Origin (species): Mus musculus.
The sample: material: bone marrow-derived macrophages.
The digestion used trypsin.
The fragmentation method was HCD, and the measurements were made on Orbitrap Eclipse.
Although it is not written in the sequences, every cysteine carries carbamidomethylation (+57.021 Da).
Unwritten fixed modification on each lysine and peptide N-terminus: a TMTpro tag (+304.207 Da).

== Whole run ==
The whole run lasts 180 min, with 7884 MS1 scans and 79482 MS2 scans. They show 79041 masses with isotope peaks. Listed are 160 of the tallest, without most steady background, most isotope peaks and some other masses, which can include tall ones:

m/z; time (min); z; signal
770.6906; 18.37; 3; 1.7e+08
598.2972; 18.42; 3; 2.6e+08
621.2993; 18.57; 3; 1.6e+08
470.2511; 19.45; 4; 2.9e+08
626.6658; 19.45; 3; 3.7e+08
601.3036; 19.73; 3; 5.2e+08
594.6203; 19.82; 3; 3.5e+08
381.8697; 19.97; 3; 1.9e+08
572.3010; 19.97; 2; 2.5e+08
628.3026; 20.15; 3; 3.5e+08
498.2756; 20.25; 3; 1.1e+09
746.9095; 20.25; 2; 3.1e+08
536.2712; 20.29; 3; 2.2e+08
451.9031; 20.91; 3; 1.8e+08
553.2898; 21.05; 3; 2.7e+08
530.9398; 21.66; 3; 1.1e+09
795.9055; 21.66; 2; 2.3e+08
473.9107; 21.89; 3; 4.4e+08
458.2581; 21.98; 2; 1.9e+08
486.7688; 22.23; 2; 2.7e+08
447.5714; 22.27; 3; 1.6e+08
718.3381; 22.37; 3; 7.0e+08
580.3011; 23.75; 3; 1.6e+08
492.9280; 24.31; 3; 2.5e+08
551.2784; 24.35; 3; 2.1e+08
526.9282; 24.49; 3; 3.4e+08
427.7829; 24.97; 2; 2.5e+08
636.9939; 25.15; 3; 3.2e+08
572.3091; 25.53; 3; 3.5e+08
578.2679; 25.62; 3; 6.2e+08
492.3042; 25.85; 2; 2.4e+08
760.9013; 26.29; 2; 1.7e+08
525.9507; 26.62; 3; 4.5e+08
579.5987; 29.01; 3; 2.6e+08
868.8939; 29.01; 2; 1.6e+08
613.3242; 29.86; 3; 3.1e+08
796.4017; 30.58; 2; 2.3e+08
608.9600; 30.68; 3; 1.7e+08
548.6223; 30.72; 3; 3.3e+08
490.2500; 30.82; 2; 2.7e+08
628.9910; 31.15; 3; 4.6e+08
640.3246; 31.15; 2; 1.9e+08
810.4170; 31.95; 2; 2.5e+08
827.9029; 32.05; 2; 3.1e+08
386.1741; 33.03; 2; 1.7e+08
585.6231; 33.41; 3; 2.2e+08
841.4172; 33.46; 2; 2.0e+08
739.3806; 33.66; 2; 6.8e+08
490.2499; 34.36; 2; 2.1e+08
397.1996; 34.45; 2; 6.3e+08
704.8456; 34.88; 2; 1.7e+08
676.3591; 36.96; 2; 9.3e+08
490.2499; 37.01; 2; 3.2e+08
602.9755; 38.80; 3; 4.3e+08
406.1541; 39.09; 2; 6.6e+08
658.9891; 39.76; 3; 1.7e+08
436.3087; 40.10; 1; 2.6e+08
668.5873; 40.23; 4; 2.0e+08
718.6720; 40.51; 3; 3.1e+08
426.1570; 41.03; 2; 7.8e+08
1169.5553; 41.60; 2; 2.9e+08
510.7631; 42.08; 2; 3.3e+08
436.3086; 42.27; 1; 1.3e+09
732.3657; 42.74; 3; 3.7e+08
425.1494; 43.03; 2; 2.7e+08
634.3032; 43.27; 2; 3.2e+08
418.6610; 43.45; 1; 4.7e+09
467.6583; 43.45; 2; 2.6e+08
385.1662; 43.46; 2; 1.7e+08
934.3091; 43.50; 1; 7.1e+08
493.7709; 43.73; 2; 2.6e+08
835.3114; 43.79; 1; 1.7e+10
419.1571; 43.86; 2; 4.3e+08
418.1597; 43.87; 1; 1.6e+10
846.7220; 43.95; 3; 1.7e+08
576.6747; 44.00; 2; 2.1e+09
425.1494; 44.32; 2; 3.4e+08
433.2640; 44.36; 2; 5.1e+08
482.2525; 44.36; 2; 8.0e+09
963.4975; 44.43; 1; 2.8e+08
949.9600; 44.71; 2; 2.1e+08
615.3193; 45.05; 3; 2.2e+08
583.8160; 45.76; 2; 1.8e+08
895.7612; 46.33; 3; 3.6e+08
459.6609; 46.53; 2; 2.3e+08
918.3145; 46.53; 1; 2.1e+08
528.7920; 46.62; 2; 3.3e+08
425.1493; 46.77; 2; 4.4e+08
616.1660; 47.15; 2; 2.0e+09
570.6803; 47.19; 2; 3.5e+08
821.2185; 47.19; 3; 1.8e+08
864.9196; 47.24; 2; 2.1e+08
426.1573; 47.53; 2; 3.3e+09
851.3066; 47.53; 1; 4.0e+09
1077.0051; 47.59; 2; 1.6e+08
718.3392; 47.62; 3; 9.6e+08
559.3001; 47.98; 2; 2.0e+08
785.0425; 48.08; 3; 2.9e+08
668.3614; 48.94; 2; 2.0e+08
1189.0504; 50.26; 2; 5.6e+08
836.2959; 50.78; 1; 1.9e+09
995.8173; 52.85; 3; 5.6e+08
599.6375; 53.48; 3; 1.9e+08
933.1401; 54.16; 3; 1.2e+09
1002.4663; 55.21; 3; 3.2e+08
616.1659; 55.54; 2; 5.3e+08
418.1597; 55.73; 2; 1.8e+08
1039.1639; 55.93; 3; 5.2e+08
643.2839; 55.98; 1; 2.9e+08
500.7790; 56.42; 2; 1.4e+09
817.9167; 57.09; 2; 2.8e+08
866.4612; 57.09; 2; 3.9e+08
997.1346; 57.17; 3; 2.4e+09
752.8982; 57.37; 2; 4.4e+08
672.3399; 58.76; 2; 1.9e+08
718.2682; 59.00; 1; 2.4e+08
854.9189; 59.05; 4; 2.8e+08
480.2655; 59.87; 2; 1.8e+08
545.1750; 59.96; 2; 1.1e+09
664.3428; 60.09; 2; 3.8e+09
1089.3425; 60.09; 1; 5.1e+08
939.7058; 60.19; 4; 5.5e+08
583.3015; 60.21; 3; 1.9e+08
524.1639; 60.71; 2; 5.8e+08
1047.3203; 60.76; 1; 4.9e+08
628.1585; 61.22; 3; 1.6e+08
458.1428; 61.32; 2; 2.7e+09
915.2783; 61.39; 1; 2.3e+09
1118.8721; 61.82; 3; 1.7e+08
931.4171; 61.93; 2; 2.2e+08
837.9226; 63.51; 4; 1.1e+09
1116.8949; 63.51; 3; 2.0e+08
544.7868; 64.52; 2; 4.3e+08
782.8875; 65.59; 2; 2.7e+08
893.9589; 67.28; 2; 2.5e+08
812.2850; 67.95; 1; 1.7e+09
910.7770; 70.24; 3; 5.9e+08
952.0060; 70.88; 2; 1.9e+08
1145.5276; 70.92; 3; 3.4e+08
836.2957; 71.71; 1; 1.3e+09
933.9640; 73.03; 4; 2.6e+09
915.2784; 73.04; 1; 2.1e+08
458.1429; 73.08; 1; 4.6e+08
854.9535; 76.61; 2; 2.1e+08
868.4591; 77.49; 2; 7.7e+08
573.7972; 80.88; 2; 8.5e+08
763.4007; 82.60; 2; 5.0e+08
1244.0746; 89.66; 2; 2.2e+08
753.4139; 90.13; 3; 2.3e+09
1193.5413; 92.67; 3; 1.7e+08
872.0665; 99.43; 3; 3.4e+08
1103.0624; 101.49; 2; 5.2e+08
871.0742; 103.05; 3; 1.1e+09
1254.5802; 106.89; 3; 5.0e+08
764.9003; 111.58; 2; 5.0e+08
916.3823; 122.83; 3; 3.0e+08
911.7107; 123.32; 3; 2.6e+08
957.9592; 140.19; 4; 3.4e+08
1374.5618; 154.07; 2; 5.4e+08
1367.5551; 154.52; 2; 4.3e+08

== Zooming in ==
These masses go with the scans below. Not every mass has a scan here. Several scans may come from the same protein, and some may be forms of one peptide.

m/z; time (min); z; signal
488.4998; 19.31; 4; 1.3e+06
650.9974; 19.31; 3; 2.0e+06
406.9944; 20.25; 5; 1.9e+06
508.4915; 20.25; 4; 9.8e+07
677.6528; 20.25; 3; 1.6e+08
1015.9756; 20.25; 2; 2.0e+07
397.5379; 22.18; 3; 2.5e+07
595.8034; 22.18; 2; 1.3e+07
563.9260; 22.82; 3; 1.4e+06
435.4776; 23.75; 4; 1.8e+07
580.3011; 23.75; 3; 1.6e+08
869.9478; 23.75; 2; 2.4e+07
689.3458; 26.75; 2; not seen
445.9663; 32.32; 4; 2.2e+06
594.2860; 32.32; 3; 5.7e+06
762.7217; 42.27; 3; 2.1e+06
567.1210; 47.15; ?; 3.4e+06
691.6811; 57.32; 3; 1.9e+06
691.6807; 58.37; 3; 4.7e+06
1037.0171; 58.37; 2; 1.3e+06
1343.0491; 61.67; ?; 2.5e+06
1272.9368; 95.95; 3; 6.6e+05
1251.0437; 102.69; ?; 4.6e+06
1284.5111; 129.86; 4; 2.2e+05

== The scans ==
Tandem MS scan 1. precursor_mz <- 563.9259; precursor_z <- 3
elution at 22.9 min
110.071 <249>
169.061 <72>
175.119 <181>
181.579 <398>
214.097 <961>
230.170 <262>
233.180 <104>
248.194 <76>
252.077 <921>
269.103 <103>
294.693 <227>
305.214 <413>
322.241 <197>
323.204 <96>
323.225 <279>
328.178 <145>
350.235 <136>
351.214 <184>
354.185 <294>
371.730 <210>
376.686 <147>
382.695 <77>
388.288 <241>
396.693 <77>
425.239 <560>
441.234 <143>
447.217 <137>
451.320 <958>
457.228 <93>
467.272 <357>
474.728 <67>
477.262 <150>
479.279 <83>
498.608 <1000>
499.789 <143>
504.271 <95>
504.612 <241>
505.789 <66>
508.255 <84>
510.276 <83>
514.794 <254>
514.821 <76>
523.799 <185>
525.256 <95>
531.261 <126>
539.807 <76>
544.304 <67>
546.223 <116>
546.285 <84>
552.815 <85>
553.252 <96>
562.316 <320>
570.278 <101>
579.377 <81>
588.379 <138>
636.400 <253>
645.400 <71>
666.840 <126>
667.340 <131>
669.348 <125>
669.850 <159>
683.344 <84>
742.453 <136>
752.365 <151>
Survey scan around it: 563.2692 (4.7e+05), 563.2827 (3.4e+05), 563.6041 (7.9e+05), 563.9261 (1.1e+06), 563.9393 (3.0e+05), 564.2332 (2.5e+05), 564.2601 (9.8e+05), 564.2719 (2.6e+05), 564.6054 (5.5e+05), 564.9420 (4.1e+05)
Annotation:
* 451.320 = y1+ +K
* 588.379 = y2+ +H
* 294.693 = y2++
* 645.400 = y3+ +G
* 323.204 = y3++
* 742.453 = y4+ +P
* 371.730 = y4++
* 477.262 = b2+ +GD
* 546.285 = b3-H3PO4+
* 683.344 = b4-H3PO4+
* 110.071 = H immonium
* 305.214 = whole tag
Peptide call: GDS[Phospho]HS[Phospho]PGHK 99%
Protein: Serine/arginine repetitive matrix protein 2 (Srrm2, Q8BTI8)

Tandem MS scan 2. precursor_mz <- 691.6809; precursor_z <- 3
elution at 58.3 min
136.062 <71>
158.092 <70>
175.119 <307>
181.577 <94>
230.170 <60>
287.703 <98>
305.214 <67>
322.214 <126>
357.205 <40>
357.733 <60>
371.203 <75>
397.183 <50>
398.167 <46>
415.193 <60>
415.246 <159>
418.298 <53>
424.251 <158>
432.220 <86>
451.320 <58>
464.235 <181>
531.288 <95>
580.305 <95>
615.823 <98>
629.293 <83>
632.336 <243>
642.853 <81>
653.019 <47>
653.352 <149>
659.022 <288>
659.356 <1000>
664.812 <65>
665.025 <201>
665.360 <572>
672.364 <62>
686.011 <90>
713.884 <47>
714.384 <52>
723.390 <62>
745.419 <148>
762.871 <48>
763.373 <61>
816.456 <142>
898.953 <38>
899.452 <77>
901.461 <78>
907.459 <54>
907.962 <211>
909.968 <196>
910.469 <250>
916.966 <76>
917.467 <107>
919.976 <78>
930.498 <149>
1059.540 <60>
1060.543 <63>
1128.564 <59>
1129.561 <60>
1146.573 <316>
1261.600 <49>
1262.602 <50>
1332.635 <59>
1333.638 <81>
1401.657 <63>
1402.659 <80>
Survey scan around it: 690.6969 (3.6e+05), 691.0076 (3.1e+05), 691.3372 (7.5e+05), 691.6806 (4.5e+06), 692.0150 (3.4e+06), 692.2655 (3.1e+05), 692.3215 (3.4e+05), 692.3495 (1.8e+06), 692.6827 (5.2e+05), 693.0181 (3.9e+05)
Annotation:
* 175.119 = y1+ +R
* 432.220 = y3+ +QE
* 531.288 = y4+ +V
* 632.336 = y5+ +T
* 745.419 = y6+ +L
* 816.456 = y7+ +A
* 930.498 = y8+ +N
* 1059.540 = y9+ +E
* 1146.573 = y10+ +S
* 1261.600 = y11+ +D
* 1332.635 = y12+ +A
* 418.298 = b1+ +L
* 287.703 = b2++ +R
* 371.203 = b3++ +S[Phospho]
* 464.235 = b5++ +AD
* 629.293 = b8++ +SEN
* 664.812 = b9++ +A
* 158.092 = y1-NH3+
* 415.193 = y3-NH3+
* 1128.564 = y10-H2O+
* 1401.657 = y13-H3PO4+
* 723.390 = b3-H2O+
* 322.214 = b3-H3PO4++
* 357.733 = b4-H3PO4++
* 415.246 = b5-H3PO4++
* 580.305 = b8-H3PO4++
* 615.823 = b9-H3PO4++
* 672.364 = b10-H3PO4++
* 762.871 = b11-H2O++
* 659.022 = precursor-H3PO4+++
* 686.011 = precursor-NH3+++
* 305.214 = whole tag
* 763.373 = b11-H2O++ 13C
* 1060.543 = y9+ 13C
* 1129.561 = y10-H2O+ 13C
* 1262.602 = y11+ 13C
* 1333.638 = y12+ 13C
* 1402.659 = y13-H3PO4+ 13C
Peptide call: LRS[Phospho]ADSENALTVQER 99%
Protein: Mitogen-activated protein kinase kinase kinase 3 (Map3k3, Q61084)

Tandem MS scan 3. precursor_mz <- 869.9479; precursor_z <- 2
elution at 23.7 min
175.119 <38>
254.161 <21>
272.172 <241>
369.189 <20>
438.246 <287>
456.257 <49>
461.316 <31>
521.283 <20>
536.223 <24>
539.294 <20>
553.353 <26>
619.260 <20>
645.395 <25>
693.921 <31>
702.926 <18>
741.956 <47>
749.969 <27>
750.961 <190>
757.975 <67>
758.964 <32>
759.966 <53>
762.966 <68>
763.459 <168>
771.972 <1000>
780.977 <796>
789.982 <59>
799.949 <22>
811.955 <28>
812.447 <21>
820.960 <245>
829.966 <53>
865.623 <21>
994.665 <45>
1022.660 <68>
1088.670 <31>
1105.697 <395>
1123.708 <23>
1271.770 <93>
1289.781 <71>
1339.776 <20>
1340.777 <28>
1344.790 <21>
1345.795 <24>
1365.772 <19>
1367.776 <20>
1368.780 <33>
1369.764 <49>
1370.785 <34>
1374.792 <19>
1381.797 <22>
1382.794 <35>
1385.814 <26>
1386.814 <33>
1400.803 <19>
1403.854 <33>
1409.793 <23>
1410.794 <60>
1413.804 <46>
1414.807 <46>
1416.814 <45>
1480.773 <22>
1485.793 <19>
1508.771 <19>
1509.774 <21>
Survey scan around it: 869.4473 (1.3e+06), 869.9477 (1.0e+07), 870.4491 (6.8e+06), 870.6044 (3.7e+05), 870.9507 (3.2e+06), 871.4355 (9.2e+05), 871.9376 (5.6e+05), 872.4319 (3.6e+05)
Annotation:
* 175.119 = y1+ +R
* 272.172 = y2+ +P
* 536.223 = y4+ +PS[Phospho]
* 461.316 = b1+ +R
* 1022.660 = b3+ +KE
* 254.161 = y2-H2O+
* 438.246 = y4-H3PO4+
* 619.260 = y5-H3PO4+
* 1105.697 = b4-H3PO4+
* 553.353 = b4-H3PO4++
* 865.623 = a2+
* 994.665 = a3+
* 820.960 = precursor-H3PO4++
Peptide call: RKET[Phospho]PS[Phospho]PR 99%
Protein: Serine/arginine repetitive matrix protein 2 (Srrm2, Q8BTI8)

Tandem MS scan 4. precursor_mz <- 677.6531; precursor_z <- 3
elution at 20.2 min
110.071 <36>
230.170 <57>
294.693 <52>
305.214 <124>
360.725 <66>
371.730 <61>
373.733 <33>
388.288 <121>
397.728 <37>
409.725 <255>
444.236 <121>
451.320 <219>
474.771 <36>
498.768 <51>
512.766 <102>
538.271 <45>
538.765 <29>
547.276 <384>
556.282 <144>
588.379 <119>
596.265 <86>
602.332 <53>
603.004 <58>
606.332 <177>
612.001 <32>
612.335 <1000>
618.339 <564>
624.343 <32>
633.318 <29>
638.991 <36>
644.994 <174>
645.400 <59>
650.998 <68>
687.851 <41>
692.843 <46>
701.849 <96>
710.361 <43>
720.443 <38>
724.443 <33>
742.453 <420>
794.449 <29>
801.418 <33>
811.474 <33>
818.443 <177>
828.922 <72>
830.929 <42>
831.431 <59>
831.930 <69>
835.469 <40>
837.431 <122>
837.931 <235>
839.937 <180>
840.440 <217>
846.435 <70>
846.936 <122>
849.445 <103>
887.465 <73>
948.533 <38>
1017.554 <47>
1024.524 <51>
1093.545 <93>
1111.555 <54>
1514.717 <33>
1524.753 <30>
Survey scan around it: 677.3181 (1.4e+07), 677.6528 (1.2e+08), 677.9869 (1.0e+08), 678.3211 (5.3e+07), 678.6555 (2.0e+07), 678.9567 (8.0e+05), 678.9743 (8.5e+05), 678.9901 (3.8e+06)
Against scan 1, this peptide measures about 341.18 Da heavier. The peaks in common include that scan's y1+, y2+, y2++, y3+, y4+ and y4++. Shifted by that mass: scan 1's b2+ to 818.443 (b5+ here).
Annotation:
* 451.320 = y1+ +K
* 588.379 = y2+ +H
* 294.693 = y2++
* 645.400 = y3+ +G
* 742.453 = y4+ +P
* 371.730 = y4++
* 818.443 = b5+
* 409.725 = b5++
* 724.443 = y4-H2O+
* 811.474 = y5-H3PO4+
* 948.533 = y6-H3PO4+
* 474.771 = y6-H3PO4++
* 801.418 = b5-NH3+
* 887.465 = b6-H3PO4+
* 444.236 = b6-H3PO4++
* 1024.524 = b7-H3PO4+
* 512.766 = b7-H3PO4++
* 596.265 = b8-H3PO4++
* 644.994 = precursor-H3PO4+++
* 110.071 = H immonium
* 305.214 = whole tag
Peptide call: GQRGDS[Phospho]HS[Phospho]PGHK 99%
Protein: Serine/arginine repetitive matrix protein 2 (Srrm2, Q8BTI8)

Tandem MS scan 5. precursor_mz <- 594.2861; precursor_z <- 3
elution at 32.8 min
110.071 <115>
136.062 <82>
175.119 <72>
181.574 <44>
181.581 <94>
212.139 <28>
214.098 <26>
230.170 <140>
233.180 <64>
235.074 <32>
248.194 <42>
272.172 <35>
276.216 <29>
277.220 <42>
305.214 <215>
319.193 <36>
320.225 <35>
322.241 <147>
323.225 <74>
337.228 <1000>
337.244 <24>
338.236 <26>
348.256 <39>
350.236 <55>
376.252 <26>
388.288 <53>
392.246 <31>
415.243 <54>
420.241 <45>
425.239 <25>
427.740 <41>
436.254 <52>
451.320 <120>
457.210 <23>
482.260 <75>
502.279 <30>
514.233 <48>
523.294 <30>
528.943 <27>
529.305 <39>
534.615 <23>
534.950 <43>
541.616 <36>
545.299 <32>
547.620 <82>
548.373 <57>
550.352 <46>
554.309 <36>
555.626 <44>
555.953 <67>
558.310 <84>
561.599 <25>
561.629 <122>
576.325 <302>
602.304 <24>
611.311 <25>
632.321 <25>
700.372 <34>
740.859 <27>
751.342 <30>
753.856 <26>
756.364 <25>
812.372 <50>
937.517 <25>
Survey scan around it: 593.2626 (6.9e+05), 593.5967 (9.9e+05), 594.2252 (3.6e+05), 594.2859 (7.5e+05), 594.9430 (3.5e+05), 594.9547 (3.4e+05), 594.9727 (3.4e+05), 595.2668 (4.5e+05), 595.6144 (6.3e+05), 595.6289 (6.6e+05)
Annotation:
* 175.119 = y1+ +R
* 272.172 = y2+ +P
* 756.364 = y5+ +RT[Phospho]F
* 420.241 = b1+ +D
* 812.372 = b4+ +YND
* 502.279 = y4-H3PO4+
* 436.254 = y7-H3PO4++
* 632.321 = y10-H3PO4++
* 392.246 = a1+
* 561.629 = precursor-H3PO4+++
* 305.214 = whole tag
Peptide call: DYNDGRRT[Phospho]FPR 90%
Protein: Mitogen-activated protein kinase kinase kinase 3 (Map3k3, Q61084)

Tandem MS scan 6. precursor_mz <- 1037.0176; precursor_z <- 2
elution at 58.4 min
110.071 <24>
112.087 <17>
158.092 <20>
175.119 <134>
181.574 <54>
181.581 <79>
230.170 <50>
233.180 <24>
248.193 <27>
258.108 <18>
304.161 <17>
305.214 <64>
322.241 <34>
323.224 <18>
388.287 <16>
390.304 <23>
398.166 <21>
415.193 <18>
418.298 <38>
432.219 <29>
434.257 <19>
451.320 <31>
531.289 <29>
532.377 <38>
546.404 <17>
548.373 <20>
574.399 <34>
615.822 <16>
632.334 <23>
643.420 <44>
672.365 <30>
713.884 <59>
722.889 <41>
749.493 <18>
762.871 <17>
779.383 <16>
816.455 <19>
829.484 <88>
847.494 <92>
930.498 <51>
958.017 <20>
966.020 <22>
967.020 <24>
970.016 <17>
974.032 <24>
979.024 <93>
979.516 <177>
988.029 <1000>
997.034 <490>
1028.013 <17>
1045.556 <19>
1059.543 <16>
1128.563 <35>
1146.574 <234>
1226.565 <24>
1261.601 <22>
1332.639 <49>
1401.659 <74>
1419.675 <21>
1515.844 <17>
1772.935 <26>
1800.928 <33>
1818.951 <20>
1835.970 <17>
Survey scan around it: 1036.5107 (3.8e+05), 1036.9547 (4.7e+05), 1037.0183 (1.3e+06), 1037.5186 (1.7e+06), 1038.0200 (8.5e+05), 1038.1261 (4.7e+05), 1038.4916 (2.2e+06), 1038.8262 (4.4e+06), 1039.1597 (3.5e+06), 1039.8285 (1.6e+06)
Same neutral mass as scan 2, in a different charge state and at about the same time. Recurring here: that scan's y4+, y5+, y7+, y8+, y9+, y10+, y11+ and y12+.
Annotation:
* 175.119 = y1+ +R
* 304.161 = y2+ +E
* 432.219 = y3+ +Q
* 531.289 = y4+ +V
* 632.334 = y5+ +T
* 816.455 = y7+ +AL
* 930.498 = y8+ +N
* 1059.543 = y9+ +E
* 1146.574 = y10+ +S
* 1261.601 = y11+ +D
* 1332.639 = y12+ +A
* 418.298 = b1+ +L
* 574.399 = b2+ +R
* 158.092 = y1-NH3+
* 415.193 = y3-NH3+
* 1128.563 = y10-H2O+
* 1401.659 = y13-H3PO4+
* 779.383 = y14-H3PO4++
* 643.420 = b3-H3PO4+
* 829.484 = b5-H3PO4+
* 1045.556 = b7-H3PO4+
* 615.822 = b9-H3PO4++
* 672.365 = b10-H3PO4++
* 722.889 = b11-H3PO4++
* 762.871 = b11-H2O++
* 1800.928 = b14-H3PO4+
* 390.304 = a1+
* 546.404 = a2+
* 988.029 = precursor-H3PO4++
* 1028.013 = precursor-H2O++
* 258.108 = internal-QE
* 112.087 = R-NH3 immonium
* 305.214 = whole tag
Peptide call: LRS[Phospho]ADSENALTVQER 99%
Protein: Mitogen-activated protein kinase kinase kinase 3 (Map3k3, Q61084)

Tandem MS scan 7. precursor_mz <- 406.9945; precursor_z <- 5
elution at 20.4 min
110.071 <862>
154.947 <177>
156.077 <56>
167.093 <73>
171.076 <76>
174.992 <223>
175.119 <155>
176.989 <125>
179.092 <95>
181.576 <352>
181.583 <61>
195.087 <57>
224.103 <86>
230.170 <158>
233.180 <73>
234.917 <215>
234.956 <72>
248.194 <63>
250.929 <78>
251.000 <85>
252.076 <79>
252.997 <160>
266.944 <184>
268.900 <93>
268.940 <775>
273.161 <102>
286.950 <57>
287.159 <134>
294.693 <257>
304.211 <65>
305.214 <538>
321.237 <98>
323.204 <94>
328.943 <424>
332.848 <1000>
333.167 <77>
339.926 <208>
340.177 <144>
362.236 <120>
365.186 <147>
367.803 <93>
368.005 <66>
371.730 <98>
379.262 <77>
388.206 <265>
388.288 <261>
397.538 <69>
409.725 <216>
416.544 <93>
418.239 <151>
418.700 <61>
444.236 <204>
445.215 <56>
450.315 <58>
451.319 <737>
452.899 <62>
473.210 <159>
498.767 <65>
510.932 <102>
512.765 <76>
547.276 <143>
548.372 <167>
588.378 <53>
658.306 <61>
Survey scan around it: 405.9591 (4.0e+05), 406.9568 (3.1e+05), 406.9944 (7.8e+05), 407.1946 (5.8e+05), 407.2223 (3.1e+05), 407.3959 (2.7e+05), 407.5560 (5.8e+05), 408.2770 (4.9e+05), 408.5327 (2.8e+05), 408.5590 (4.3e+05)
Same neutral mass as scan 4, at another charge and at about the same time. Shared peaks include that scan's b5++, y1+, y2+, y2++ and y4++.
Annotation:
* 451.319 = y1+ +K
* 588.378 = y2+ +H
* 294.693 = y2++
* 323.204 = y3++ +G
* 371.730 = y4++ +P
* 362.236 = b1+ +G
* 409.725 = b5++
* 444.236 = b6-H3PO4++
* 512.765 = b7-H3PO4++
* 110.071 = H immonium
* 305.214 = whole tag
Peptide call: GQRGDS[Phospho]HS[Phospho]PGHK 99%
Protein: Serine/arginine repetitive matrix protein 2 (Srrm2, Q8BTI8)

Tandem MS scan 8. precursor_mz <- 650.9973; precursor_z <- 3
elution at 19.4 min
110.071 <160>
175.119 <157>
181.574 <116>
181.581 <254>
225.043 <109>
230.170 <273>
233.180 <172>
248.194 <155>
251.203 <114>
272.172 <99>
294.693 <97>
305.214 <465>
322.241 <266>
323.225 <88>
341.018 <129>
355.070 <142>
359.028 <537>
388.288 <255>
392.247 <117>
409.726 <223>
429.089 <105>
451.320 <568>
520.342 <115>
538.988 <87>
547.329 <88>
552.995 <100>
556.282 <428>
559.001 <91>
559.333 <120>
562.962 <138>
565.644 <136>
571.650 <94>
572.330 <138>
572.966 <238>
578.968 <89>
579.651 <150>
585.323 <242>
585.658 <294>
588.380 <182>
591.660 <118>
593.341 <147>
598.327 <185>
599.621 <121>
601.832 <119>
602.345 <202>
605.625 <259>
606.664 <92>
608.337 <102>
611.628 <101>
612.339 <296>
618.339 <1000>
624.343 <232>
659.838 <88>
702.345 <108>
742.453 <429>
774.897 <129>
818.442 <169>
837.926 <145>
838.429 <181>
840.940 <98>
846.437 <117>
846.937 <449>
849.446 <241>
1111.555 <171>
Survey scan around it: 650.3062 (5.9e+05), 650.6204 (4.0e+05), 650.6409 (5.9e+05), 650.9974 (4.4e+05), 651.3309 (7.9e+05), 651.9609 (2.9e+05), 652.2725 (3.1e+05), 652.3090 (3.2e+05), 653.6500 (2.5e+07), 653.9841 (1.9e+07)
Compared with scan 7, the neutral mass is about 79.97 Da lighter. Recurring here: that scan's b5++, y1+, y2+ and y2++.
Annotation:
* 451.320 = y1+ +K
* 588.380 = y2+ +H
* 294.693 = y2++
* 742.453 = y4+ +PG
* 818.442 = b5+
* 409.726 = b5++
* 1111.555 = b8-H3PO4+
* 556.282 = b8-H3PO4++
* 618.339 = precursor-H3PO4+++
* 110.071 = H immonium
* 305.214 = whole tag
Peptide call: GQRGDSHS[Phospho]PGHK 80%; alternatively GQRGDS[Phospho]HSPGHK 10%
The doubt is over which residue is modified.
Protein: Serine/arginine repetitive matrix protein 2 (Srrm2, Q8BTI8)

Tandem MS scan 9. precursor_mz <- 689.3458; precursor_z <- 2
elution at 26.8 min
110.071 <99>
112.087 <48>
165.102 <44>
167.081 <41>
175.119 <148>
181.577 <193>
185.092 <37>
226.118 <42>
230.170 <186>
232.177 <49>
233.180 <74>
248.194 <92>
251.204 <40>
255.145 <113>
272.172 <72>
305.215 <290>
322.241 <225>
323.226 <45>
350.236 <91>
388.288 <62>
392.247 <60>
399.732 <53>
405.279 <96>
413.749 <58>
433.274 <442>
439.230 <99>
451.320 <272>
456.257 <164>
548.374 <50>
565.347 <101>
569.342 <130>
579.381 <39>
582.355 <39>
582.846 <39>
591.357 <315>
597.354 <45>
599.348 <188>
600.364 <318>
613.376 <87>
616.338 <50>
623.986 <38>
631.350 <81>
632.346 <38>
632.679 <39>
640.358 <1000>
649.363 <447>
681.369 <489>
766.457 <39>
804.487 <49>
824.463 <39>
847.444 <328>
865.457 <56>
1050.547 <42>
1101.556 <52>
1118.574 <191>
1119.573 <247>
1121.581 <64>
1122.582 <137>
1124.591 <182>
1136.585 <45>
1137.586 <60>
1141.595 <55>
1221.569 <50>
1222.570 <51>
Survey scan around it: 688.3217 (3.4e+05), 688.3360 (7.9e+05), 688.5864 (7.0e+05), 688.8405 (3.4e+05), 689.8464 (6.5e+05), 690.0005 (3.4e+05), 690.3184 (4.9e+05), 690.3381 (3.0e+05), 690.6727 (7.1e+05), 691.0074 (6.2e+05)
Annotation:
* 175.119 = y1+ +R
* 272.172 = y2+ +P
* 456.257 = y4+ +PS
* 681.369 = y6+ +PQ
* 433.274 = b1+ +Q
* 255.145 = y2-NH3+
* 439.230 = y4-NH3+
* 847.444 = y8-H3PO4+
* 599.348 = b3-H3PO4+
* 824.463 = b5-H3PO4+
* 405.279 = a1+
* 640.358 = precursor-H3PO4++
* 112.087 = R-NH3 immonium
* 305.215 = whole tag
Peptide call: QPS[Phospho]PQPSPR 99%
Protein: Serine/arginine repetitive matrix protein 2 (Srrm2, Q8BTI8)

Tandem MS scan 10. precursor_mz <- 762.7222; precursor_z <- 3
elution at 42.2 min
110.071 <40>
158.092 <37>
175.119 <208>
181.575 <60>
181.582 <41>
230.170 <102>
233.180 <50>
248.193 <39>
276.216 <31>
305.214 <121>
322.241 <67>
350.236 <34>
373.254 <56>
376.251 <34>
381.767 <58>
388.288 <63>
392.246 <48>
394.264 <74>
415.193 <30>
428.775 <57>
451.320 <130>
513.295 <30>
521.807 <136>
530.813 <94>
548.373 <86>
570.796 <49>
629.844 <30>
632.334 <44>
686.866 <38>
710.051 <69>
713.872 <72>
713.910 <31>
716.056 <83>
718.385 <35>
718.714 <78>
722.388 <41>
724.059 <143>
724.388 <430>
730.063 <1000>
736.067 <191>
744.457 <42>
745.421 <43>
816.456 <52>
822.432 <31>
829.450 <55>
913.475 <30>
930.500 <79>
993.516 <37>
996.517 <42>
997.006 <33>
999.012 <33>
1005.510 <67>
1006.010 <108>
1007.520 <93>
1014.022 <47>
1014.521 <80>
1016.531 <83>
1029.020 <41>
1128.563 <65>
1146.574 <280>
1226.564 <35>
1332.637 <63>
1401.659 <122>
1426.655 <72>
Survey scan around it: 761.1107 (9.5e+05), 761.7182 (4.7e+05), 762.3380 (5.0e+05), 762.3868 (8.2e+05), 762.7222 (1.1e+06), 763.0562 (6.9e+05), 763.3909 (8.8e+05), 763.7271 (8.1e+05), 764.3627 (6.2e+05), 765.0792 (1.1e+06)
Relative to scan 2, the neutral mass is about 213.12 Da heavier. The peaks in common include that scan's y1+, y5+, y6+, y7+, y8+, y10+ and y12+. Moved by the same mass, divided by the ion's charge: that scan's b2++ to 394.264 (b4++ here), b5++ to 570.796 (b7++ here).
Annotation:
* 175.119 = y1+ +R
* 632.334 = y5+
* 745.421 = y6+ +L
* 816.456 = y7+ +A
* 930.500 = y8+ +N
* 1146.574 = y10+ +SE
* 1332.637 = y12+ +AD
* 394.264 = b4++
* 570.796 = b7++ +S[Phospho]AD
* 158.092 = y1-NH3+
* 415.193 = y3-NH3+
* 913.475 = y8-NH3+
* 1128.563 = y10-H2O+
* 1401.659 = y13-H3PO4+
* 428.775 = b5-H3PO4++
* 521.807 = b7-H3PO4++
* 629.844 = b9-H3PO4++
* 686.866 = b10-H3PO4++
* 722.388 = b11-H3PO4++
* 829.450 = b13-H3PO4++
* 730.063 = precursor-H3PO4+++
* 305.214 = whole tag
Peptide call: GRLRS[Phospho]ADSENALTVQER 99%
Protein: Mitogen-activated protein kinase kinase kinase 3 (Map3k3, Q61084)

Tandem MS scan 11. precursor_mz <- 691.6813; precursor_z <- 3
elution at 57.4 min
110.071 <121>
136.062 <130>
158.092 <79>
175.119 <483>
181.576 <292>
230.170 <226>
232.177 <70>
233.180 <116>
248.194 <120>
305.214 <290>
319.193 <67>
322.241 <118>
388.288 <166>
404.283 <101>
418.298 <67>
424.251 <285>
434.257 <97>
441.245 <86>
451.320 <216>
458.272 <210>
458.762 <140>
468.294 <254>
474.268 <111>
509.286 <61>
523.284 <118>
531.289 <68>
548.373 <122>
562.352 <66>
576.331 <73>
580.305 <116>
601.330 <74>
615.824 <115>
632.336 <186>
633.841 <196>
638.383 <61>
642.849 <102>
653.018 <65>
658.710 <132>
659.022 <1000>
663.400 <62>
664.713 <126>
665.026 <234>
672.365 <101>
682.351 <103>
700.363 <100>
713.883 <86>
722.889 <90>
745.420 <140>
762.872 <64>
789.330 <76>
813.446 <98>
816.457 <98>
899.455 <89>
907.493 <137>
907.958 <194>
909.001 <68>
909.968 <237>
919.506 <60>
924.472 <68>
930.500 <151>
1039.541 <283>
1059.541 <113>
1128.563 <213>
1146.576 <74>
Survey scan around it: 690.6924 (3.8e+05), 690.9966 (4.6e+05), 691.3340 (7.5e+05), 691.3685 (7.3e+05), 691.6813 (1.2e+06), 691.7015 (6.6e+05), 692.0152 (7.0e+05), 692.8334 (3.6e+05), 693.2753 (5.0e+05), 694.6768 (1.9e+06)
The same precursor as scan 2. A modification may sit on another residue here, which would move the fragments between the two sites. Recurring here: scan 2's b1+, y1+, y4+, y5+, y6+, y7+, y8+ and y9+.
Annotation:
* 175.119 = y1+ +R
* 531.289 = y4+ +VQE
* 632.336 = y5+ +T
* 745.420 = y6+ +L
* 816.457 = y7+ +A
* 930.500 = y8+ +N
* 1059.541 = y9+ +E
* 418.298 = b1+ +L
* 424.251 = b5++
* 158.092 = y1-NH3+
* 1128.563 = y10-H3PO4+
* 458.762 = b6-H3PO4++
* 523.284 = b7-H3PO4++
* 580.305 = b8-H3PO4++
* 615.824 = b9-H3PO4++
* 672.365 = b10-H3PO4++
* 722.889 = b11-H3PO4++
* 762.872 = b11-H2O++
* 659.022 = precursor-H3PO4+++
* 305.214 = whole tag
Peptide call: LRSADS[Phospho]ENALTVQER 98%
Protein: Mitogen-activated protein kinase kinase kinase 3 (Map3k3, Q61084)

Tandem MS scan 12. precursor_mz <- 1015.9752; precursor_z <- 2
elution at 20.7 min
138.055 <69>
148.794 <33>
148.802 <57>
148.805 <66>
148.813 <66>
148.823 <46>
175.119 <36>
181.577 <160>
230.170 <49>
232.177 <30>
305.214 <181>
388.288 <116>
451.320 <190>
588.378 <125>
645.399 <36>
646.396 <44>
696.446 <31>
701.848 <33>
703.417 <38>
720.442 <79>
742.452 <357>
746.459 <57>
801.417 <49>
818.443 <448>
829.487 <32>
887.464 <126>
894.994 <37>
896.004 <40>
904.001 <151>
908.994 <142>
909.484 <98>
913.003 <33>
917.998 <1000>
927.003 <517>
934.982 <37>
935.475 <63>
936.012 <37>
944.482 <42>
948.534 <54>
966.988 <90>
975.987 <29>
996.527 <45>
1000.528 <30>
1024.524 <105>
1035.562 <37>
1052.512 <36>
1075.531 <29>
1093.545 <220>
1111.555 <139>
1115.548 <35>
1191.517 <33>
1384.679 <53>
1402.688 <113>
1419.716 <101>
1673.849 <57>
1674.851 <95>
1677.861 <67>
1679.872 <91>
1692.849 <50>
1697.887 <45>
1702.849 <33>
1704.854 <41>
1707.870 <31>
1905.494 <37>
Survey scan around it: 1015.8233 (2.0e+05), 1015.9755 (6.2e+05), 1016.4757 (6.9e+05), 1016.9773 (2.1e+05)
The same neutral mass as scan 4, in a different charge state. Shared peaks include scan 4's b5+, y1+, y2+, y3+ and y4+.
Annotation:
* 451.320 = y1+ +K
* 588.378 = y2+ +H
* 645.399 = y3+ +G
* 742.452 = y4+ +P
* 646.396 = b3+ +GQR
* 703.417 = b4+ +G
* 818.443 = b5+ +D
* 948.534 = y6-H3PO4+
* 801.417 = b5-NH3+
* 887.464 = b6-H3PO4+
* 1024.524 = b7-H3PO4+
* 1191.517 = b8-H3PO4+
* 966.988 = precursor-H3PO4++
* 305.214 = whole tag
Peptide call: GQRGDS[Phospho]HS[Phospho]PGHK 99%
Protein: Serine/arginine repetitive matrix protein 2 (Srrm2, Q8BTI8)

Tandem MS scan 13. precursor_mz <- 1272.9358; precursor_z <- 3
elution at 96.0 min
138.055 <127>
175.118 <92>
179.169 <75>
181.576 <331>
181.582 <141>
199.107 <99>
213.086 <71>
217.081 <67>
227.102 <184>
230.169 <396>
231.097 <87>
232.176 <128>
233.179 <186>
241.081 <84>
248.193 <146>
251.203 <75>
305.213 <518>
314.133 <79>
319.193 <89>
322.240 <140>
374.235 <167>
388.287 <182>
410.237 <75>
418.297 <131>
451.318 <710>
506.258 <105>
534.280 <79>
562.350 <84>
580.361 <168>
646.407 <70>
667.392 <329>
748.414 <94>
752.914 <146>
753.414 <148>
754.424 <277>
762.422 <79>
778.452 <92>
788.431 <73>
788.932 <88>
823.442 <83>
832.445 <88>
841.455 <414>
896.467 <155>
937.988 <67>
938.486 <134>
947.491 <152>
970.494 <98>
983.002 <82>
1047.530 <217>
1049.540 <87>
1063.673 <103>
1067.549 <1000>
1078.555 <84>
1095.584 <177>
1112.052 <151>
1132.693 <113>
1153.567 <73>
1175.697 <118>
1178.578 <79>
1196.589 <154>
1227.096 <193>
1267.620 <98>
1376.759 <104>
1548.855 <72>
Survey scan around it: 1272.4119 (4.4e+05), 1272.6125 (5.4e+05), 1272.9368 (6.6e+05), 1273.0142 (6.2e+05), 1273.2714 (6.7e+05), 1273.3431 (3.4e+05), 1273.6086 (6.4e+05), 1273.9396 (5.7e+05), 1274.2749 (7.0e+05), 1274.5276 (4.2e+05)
Annotation:
* 451.318 = y1+ +K
* 580.361 = y2+ +E
* 667.392 = y3+ +S
* 754.424 = y4+ +S
* 841.455 = y5+ +S
* 970.494 = y6+ +E
* 1067.549 = y7+ +P
* 534.280 = y7++
* 1196.589 = y8+ +E
* 1267.620 = y9+ +A
* 562.350 = y2-H2O+
* 823.442 = y5-H2O+
* 1049.540 = y7-H2O+
* 1178.578 = y8-H2O+
* 778.452 = b4-H3PO4+
* 1095.584 = b7-H3PO4+
* 1376.759 = b10-H3PO4+
* 752.914 = b11-H3PO4++
* 788.431 = b12-H3PO4++
* 896.467 = b14-H3PO4++
* 199.107 = internal-EP-CO
* 213.086 = internal-ET-H2O
* 217.081 = internal-SE
* 227.102 = internal-EP
* 231.097 = internal-ET
* 314.133 = internal-PES
* 410.237 = internal-PALQ
* 305.213 = whole tag
* 753.414 = b11-H3PO4++ 13C
* 788.932 = b12-H3PO4++ 13C
Peptide call: S[Phospho]FTRGPYPALQASETAEETEAEPESSSEK 90%; alternatively SFT[Phospho]RGPYPALQASETAEETEAEPESSSEK 10%
The doubt is over which residue is modified.
Protein: Triacylglycerol hydrolase DDHD2 (Ddhd2, Q80Y98)

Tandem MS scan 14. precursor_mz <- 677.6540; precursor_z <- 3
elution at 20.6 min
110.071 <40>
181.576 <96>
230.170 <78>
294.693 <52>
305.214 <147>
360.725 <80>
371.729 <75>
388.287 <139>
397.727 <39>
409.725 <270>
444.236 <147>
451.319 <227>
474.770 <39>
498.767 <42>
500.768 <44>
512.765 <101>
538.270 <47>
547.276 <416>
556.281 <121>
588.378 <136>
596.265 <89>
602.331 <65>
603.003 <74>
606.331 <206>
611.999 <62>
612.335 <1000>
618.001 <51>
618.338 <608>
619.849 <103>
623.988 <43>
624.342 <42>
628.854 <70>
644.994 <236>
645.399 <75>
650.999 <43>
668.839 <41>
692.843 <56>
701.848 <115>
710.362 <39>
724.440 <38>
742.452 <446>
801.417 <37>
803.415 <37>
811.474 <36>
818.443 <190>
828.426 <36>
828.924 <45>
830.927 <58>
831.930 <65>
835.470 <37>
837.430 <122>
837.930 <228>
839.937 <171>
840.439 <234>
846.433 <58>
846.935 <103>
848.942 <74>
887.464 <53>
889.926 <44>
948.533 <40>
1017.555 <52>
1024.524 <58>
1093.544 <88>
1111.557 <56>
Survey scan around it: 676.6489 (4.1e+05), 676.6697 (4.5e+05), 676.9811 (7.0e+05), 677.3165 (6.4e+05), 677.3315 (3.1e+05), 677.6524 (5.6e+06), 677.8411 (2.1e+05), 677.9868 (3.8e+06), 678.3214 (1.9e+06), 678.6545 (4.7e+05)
The same precursor as scan 4 and at about the same time. The peaks in common include that scan's b5+, b5++, y1+, y2+, y2++, y3+, y4+ and y4++.
Annotation:
* 451.319 = y1+ +K
* 588.378 = y2+ +H
* 294.693 = y2++
* 645.399 = y3+ +G
* 742.452 = y4+ +P
* 371.729 = y4++
* 818.443 = b5+
* 409.725 = b5++
* 724.440 = y4-H2O+
* 811.474 = y5-H3PO4+
* 948.533 = y6-H3PO4+
* 474.770 = y6-H3PO4++
* 801.417 = b5-NH3+
* 887.464 = b6-H3PO4+
* 444.236 = b6-H3PO4++
* 1024.524 = b7-H3PO4+
* 512.765 = b7-H3PO4++
* 596.265 = b8-H3PO4++
* 644.994 = precursor-H3PO4+++
* 110.071 = H immonium
* 305.214 = whole tag
Peptide call: GQRGDS[Phospho]HS[Phospho]PGHK 99%
Protein: Serine/arginine repetitive matrix protein 2 (Srrm2, Q8BTI8)

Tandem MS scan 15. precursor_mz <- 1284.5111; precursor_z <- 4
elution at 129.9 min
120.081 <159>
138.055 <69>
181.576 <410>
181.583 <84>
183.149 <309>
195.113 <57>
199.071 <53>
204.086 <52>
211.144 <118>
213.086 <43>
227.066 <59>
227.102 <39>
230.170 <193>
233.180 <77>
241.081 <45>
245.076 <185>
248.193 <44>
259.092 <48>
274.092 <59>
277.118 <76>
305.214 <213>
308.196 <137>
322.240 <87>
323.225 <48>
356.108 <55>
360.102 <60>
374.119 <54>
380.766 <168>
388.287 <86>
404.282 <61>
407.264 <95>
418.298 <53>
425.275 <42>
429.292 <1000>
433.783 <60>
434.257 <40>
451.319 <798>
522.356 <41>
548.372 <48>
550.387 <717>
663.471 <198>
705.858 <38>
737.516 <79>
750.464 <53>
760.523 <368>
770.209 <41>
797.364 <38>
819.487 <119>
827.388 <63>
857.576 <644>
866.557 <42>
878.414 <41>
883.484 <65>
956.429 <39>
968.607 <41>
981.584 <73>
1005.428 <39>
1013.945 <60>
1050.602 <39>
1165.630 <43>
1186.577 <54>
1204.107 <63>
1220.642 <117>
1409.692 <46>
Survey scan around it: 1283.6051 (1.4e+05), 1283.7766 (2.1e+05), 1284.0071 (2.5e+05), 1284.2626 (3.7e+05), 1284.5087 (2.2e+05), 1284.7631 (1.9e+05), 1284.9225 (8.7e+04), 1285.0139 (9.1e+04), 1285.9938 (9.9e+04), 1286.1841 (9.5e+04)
Annotation: none made
Peptide call: unassigned

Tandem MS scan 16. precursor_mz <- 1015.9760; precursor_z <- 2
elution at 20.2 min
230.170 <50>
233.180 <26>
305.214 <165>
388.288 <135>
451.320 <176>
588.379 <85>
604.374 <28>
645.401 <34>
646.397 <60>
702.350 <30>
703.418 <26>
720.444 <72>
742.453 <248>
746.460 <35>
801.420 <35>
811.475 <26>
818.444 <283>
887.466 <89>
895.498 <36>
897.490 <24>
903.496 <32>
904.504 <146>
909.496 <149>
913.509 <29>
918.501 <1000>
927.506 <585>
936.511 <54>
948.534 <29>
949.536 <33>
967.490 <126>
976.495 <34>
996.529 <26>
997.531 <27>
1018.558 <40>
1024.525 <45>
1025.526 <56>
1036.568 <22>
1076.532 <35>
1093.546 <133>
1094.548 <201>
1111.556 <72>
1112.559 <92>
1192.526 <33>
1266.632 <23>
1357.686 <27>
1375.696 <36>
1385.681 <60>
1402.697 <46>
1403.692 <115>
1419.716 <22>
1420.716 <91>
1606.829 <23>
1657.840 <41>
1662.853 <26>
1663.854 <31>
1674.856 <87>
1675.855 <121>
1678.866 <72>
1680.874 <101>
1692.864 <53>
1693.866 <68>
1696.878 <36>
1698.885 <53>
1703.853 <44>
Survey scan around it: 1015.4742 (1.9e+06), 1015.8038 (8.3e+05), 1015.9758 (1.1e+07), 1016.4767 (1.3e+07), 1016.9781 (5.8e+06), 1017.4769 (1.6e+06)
Same neutral mass as scan 4, at another charge and at about the same time. Shared peaks include scan 4's b5+, y1+, y2+, y3+ and y4+.
Annotation:
* 451.320 = y1+ +K
* 588.379 = y2+ +H
* 645.401 = y3+ +G
* 742.453 = y4+ +P
* 646.397 = b3+ +GQR
* 703.418 = b4+ +G
* 818.444 = b5+ +D
* 811.475 = y5-H3PO4+
* 948.534 = y6-H3PO4+
* 801.420 = b5-NH3+
* 887.466 = b6-H3PO4+
* 1024.525 = b7-H3PO4+
* 305.214 = whole tag
* 949.536 = y6-H3PO4+ 13C
* 1025.526 = b7-H3PO4+ 13C
Peptide call: GQRGDS[Phospho]HS[Phospho]PGHK 99%
Protein: Serine/arginine repetitive matrix protein 2 (Srrm2, Q8BTI8)

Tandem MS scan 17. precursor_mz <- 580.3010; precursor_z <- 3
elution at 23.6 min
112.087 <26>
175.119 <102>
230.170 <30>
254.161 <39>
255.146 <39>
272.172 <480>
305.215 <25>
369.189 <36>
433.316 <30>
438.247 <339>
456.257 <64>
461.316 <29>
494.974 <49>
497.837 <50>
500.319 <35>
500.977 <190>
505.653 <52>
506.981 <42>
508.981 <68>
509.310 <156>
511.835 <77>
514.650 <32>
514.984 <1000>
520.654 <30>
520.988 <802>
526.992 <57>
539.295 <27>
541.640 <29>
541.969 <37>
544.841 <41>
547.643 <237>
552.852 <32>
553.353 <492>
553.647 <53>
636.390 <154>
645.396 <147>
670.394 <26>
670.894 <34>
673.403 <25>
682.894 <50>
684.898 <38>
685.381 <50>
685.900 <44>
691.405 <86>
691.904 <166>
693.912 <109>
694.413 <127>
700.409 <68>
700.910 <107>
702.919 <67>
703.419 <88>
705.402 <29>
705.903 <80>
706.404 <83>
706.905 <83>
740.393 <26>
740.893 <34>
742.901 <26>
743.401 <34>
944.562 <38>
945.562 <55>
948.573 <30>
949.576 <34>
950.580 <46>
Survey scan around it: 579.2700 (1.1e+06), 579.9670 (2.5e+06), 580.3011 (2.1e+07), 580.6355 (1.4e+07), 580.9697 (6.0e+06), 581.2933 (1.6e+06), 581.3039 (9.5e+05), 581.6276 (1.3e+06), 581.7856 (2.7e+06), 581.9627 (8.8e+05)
The same neutral mass as scan 3, in a different charge state and at about the same time. Recurring here: scan 3's b1+, y1+ and y2+.
Annotation:
* 175.119 = y1+ +R
* 272.172 = y2+ +P
* 461.316 = b1+ +R
* 511.835 = b3++ +KE
* 254.161 = y2-H2O+
* 255.146 = y2-NH3+
* 438.247 = y4-H3PO4+
* 553.353 = b4-H3PO4++
* 685.381 = b6-H3PO4++
* 433.316 = a1+
* 547.643 = precursor-H3PO4+++
* 112.087 = R-NH3 immonium
* 305.215 = whole tag
Peptide call: RKET[Phospho]PS[Phospho]PR 99%
Protein: Serine/arginine repetitive matrix protein 2 (Srrm2, Q8BTI8)

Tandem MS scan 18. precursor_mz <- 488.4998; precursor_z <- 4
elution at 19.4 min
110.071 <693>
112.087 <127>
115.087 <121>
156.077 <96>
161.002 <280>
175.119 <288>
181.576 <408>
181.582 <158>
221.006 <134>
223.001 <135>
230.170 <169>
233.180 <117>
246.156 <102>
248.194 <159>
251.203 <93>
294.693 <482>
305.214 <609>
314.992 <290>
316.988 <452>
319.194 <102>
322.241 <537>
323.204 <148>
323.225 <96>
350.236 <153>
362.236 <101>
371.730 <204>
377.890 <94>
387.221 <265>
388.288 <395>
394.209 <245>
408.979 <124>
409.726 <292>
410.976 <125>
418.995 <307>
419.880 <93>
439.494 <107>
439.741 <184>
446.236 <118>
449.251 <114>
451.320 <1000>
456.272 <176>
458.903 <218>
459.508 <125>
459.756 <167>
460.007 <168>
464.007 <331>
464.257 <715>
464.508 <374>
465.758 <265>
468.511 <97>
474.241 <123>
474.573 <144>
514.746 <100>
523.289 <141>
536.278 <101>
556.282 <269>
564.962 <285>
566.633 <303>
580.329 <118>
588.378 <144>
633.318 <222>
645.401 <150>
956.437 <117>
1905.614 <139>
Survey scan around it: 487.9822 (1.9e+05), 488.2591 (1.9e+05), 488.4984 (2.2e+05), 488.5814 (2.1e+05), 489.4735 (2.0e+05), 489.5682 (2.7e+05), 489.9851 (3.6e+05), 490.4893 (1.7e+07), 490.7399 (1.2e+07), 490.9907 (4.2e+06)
Compared with scan 12, the neutral mass is about 79.97 Da lighter. Shared peaks include that scan's y1+, y2+ and y3+.
Annotation:
* 451.320 = y1+ +K
* 588.378 = y2+ +H
* 294.693 = y2++
* 645.401 = y3+ +G
* 323.204 = y3++
* 371.730 = y4++ +P
* 362.236 = b1+ +G
* 409.726 = b5++
* 556.282 = b8-H3PO4++
* 633.318 = b10-H3PO4++
* 464.007 = precursor-H3PO4++++
* 110.071 = H immonium
* 112.087 = R-NH3 immonium
* 305.214 = whole tag
* 464.257 = precursor-H3PO4++++ 13C
* 464.508 = precursor-H3PO4++++ 13C2
Peptide call: GQRGDSHS[Phospho]PGHK 70%; alternatively GQRGDS[Phospho]HSPGHK 30%
The doubt is over which residue is modified.
Protein: Serine/arginine repetitive matrix protein 2 (Srrm2, Q8BTI8)

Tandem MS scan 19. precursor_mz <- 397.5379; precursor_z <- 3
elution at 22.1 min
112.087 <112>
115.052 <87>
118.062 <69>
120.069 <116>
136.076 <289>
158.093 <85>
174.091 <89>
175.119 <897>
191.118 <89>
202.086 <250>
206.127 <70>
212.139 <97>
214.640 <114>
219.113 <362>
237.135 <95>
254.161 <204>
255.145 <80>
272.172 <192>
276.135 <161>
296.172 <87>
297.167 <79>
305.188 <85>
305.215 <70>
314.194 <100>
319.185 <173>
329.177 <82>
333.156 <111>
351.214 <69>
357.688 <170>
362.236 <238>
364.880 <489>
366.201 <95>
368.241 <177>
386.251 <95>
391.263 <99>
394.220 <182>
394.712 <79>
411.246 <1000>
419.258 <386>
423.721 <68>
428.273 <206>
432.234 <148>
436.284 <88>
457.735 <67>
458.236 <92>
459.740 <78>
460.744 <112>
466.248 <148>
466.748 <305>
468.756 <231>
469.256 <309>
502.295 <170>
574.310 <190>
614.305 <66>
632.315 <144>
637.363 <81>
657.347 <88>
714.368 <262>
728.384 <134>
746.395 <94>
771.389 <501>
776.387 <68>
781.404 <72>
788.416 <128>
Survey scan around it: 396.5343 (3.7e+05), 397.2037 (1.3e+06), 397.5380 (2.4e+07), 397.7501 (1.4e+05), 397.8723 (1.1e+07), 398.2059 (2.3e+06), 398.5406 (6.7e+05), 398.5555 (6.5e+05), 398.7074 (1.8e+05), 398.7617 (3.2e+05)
Annotation:
* 175.119 = y1+ +R
* 428.273 = y3+ +PR
* 214.640 = y3++
* 296.172 = y4++ +Y
* 362.236 = b1+ +G
* 419.258 = b2+ +G
* 158.093 = y1-NH3+
* 314.194 = y2-NH3+
* 411.246 = y3-NH3+
* 206.127 = y3-NH3++
* 574.310 = y4-NH3+
* 366.201 = y6-H3PO4++
* 502.295 = b3-H3PO4+
* 391.263 = a2+
* 364.880 = precursor-H3PO4+++
* 254.161 = internal-PR
* 112.087 = R-NH3 immonium
* 136.076 = Y immonium
* 305.215 = whole tag
Peptide call: GGT[Phospho]YPRR 99%
Protein: Mitogen-activated protein kinase kinase kinase 3 (Map3k3, Q61084) (or a close relative)

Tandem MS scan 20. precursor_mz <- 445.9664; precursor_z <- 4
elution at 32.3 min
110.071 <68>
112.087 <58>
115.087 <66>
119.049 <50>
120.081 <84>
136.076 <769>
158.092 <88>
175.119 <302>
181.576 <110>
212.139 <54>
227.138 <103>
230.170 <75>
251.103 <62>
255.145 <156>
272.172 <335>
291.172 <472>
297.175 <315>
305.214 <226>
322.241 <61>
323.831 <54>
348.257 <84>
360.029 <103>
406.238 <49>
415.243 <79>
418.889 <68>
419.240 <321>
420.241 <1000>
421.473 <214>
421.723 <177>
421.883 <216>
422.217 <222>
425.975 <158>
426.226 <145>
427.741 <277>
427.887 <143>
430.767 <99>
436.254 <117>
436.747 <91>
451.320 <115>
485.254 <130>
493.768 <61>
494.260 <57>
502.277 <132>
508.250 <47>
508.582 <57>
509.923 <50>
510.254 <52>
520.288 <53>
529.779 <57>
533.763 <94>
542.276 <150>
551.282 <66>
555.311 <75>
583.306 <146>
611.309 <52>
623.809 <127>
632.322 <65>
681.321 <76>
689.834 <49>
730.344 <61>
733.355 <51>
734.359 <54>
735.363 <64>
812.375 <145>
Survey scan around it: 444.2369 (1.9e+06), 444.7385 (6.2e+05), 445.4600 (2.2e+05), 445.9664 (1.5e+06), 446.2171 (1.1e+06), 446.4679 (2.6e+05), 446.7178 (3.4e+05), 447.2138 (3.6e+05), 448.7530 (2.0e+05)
The same neutral mass as scan 5, in a different charge state. Recurring here: scan 5's b1+, b4+, y1+ and y2+.
Annotation:
* 175.119 = y1+ +R
* 272.172 = y2+ +P
* 419.240 = y3+ +F
* 323.831 = y7+++
* 420.241 = b1+ +D
* 583.306 = b2+ +Y
* 812.375 = b4+ +ND
* 158.092 = y1-NH3+
* 255.145 = y2-NH3+
* 502.277 = y4-H3PO4+
* 436.254 = y7-H3PO4++
* 493.768 = y8-H3PO4++
* 632.322 = y10-H3PO4++
* 555.311 = a2+
* 421.473 = precursor-H3PO4++++
* 485.254 = internal-DGRR
* 112.087 = R-NH3 immonium
* 120.081 = F immonium
* 136.076 = Y immonium
* 305.214 = whole tag
* 421.723 = precursor-H3PO4++++ 13C
Peptide call: DYNDGRRT[Phospho]FPR 99%
Protein: Mitogen-activated protein kinase kinase kinase 3 (Map3k3, Q61084)

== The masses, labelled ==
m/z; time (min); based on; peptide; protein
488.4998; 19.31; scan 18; GQRGDSHS[Phospho]PGHK (site uncertain); Srrm2
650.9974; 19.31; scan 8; GQRGDSHS[Phospho]PGHK (site uncertain); Srrm2
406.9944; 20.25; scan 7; GQRGDS[Phospho]HS[Phospho]PGHK; Srrm2
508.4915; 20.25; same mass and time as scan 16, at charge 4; GQRGDS[Phospho]HS[Phospho]PGHK; Srrm2
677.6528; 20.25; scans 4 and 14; GQRGDS[Phospho]HS[Phospho]PGHK; Srrm2
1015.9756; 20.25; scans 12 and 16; GQRGDS[Phospho]HS[Phospho]PGHK; Srrm2
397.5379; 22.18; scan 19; GGT[Phospho]YPRR; Map3k3 (or a close relative)
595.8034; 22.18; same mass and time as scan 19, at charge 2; GGT[Phospho]YPRR; Map3k3 (or a close relative)
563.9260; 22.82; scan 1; GDS[Phospho]HS[Phospho]PGHK; Srrm2
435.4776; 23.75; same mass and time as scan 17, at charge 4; RKET[Phospho]PS[Phospho]PR; Srrm2
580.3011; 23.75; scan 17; RKET[Phospho]PS[Phospho]PR; Srrm2
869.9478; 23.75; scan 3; RKET[Phospho]PS[Phospho]PR; Srrm2
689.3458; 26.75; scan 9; QPS[Phospho]PQPSPR; Srrm2
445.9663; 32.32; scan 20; DYNDGRRT[Phospho]FPR; Map3k3
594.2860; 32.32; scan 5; DYNDGRRT[Phospho]FPR; Map3k3
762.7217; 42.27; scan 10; GRLRS[Phospho]ADSENALTVQER; Map3k3
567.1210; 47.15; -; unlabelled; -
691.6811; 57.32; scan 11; LRSADS[Phospho]ENALTVQER; Map3k3
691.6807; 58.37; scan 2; LRS[Phospho]ADSENALTVQER; Map3k3
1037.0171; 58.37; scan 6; LRS[Phospho]ADSENALTVQER; Map3k3
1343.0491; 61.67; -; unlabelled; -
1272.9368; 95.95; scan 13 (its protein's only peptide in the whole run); S[Phospho]FTRGPYPALQASETAEETEAEPESSSEK (site uncertain); Ddhd2 (rests on one peptide)
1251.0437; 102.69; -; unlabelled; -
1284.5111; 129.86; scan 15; unlabelled; -

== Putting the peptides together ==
- Scans 1, 3, 4, 7, 8, 9, 12, 14, 16, 17 and 18: 4 peptides of Serine/arginine repetitive matrix protein 2 (Srrm2, Q8BTI8). These scans cover residues 2654-2662 and 2674-2693 of its 2703 residues.
- Scans 2, 5, 6, 10, 11, 19 and 20: 4 peptides of Mitogen-activated protein kinase kinase kinase 3 (Map3k3, Q61084). These scans cover residues 272-278, 287-297 and 333-349 of its 626 residues. 1 of the peptides could also come from a close relative.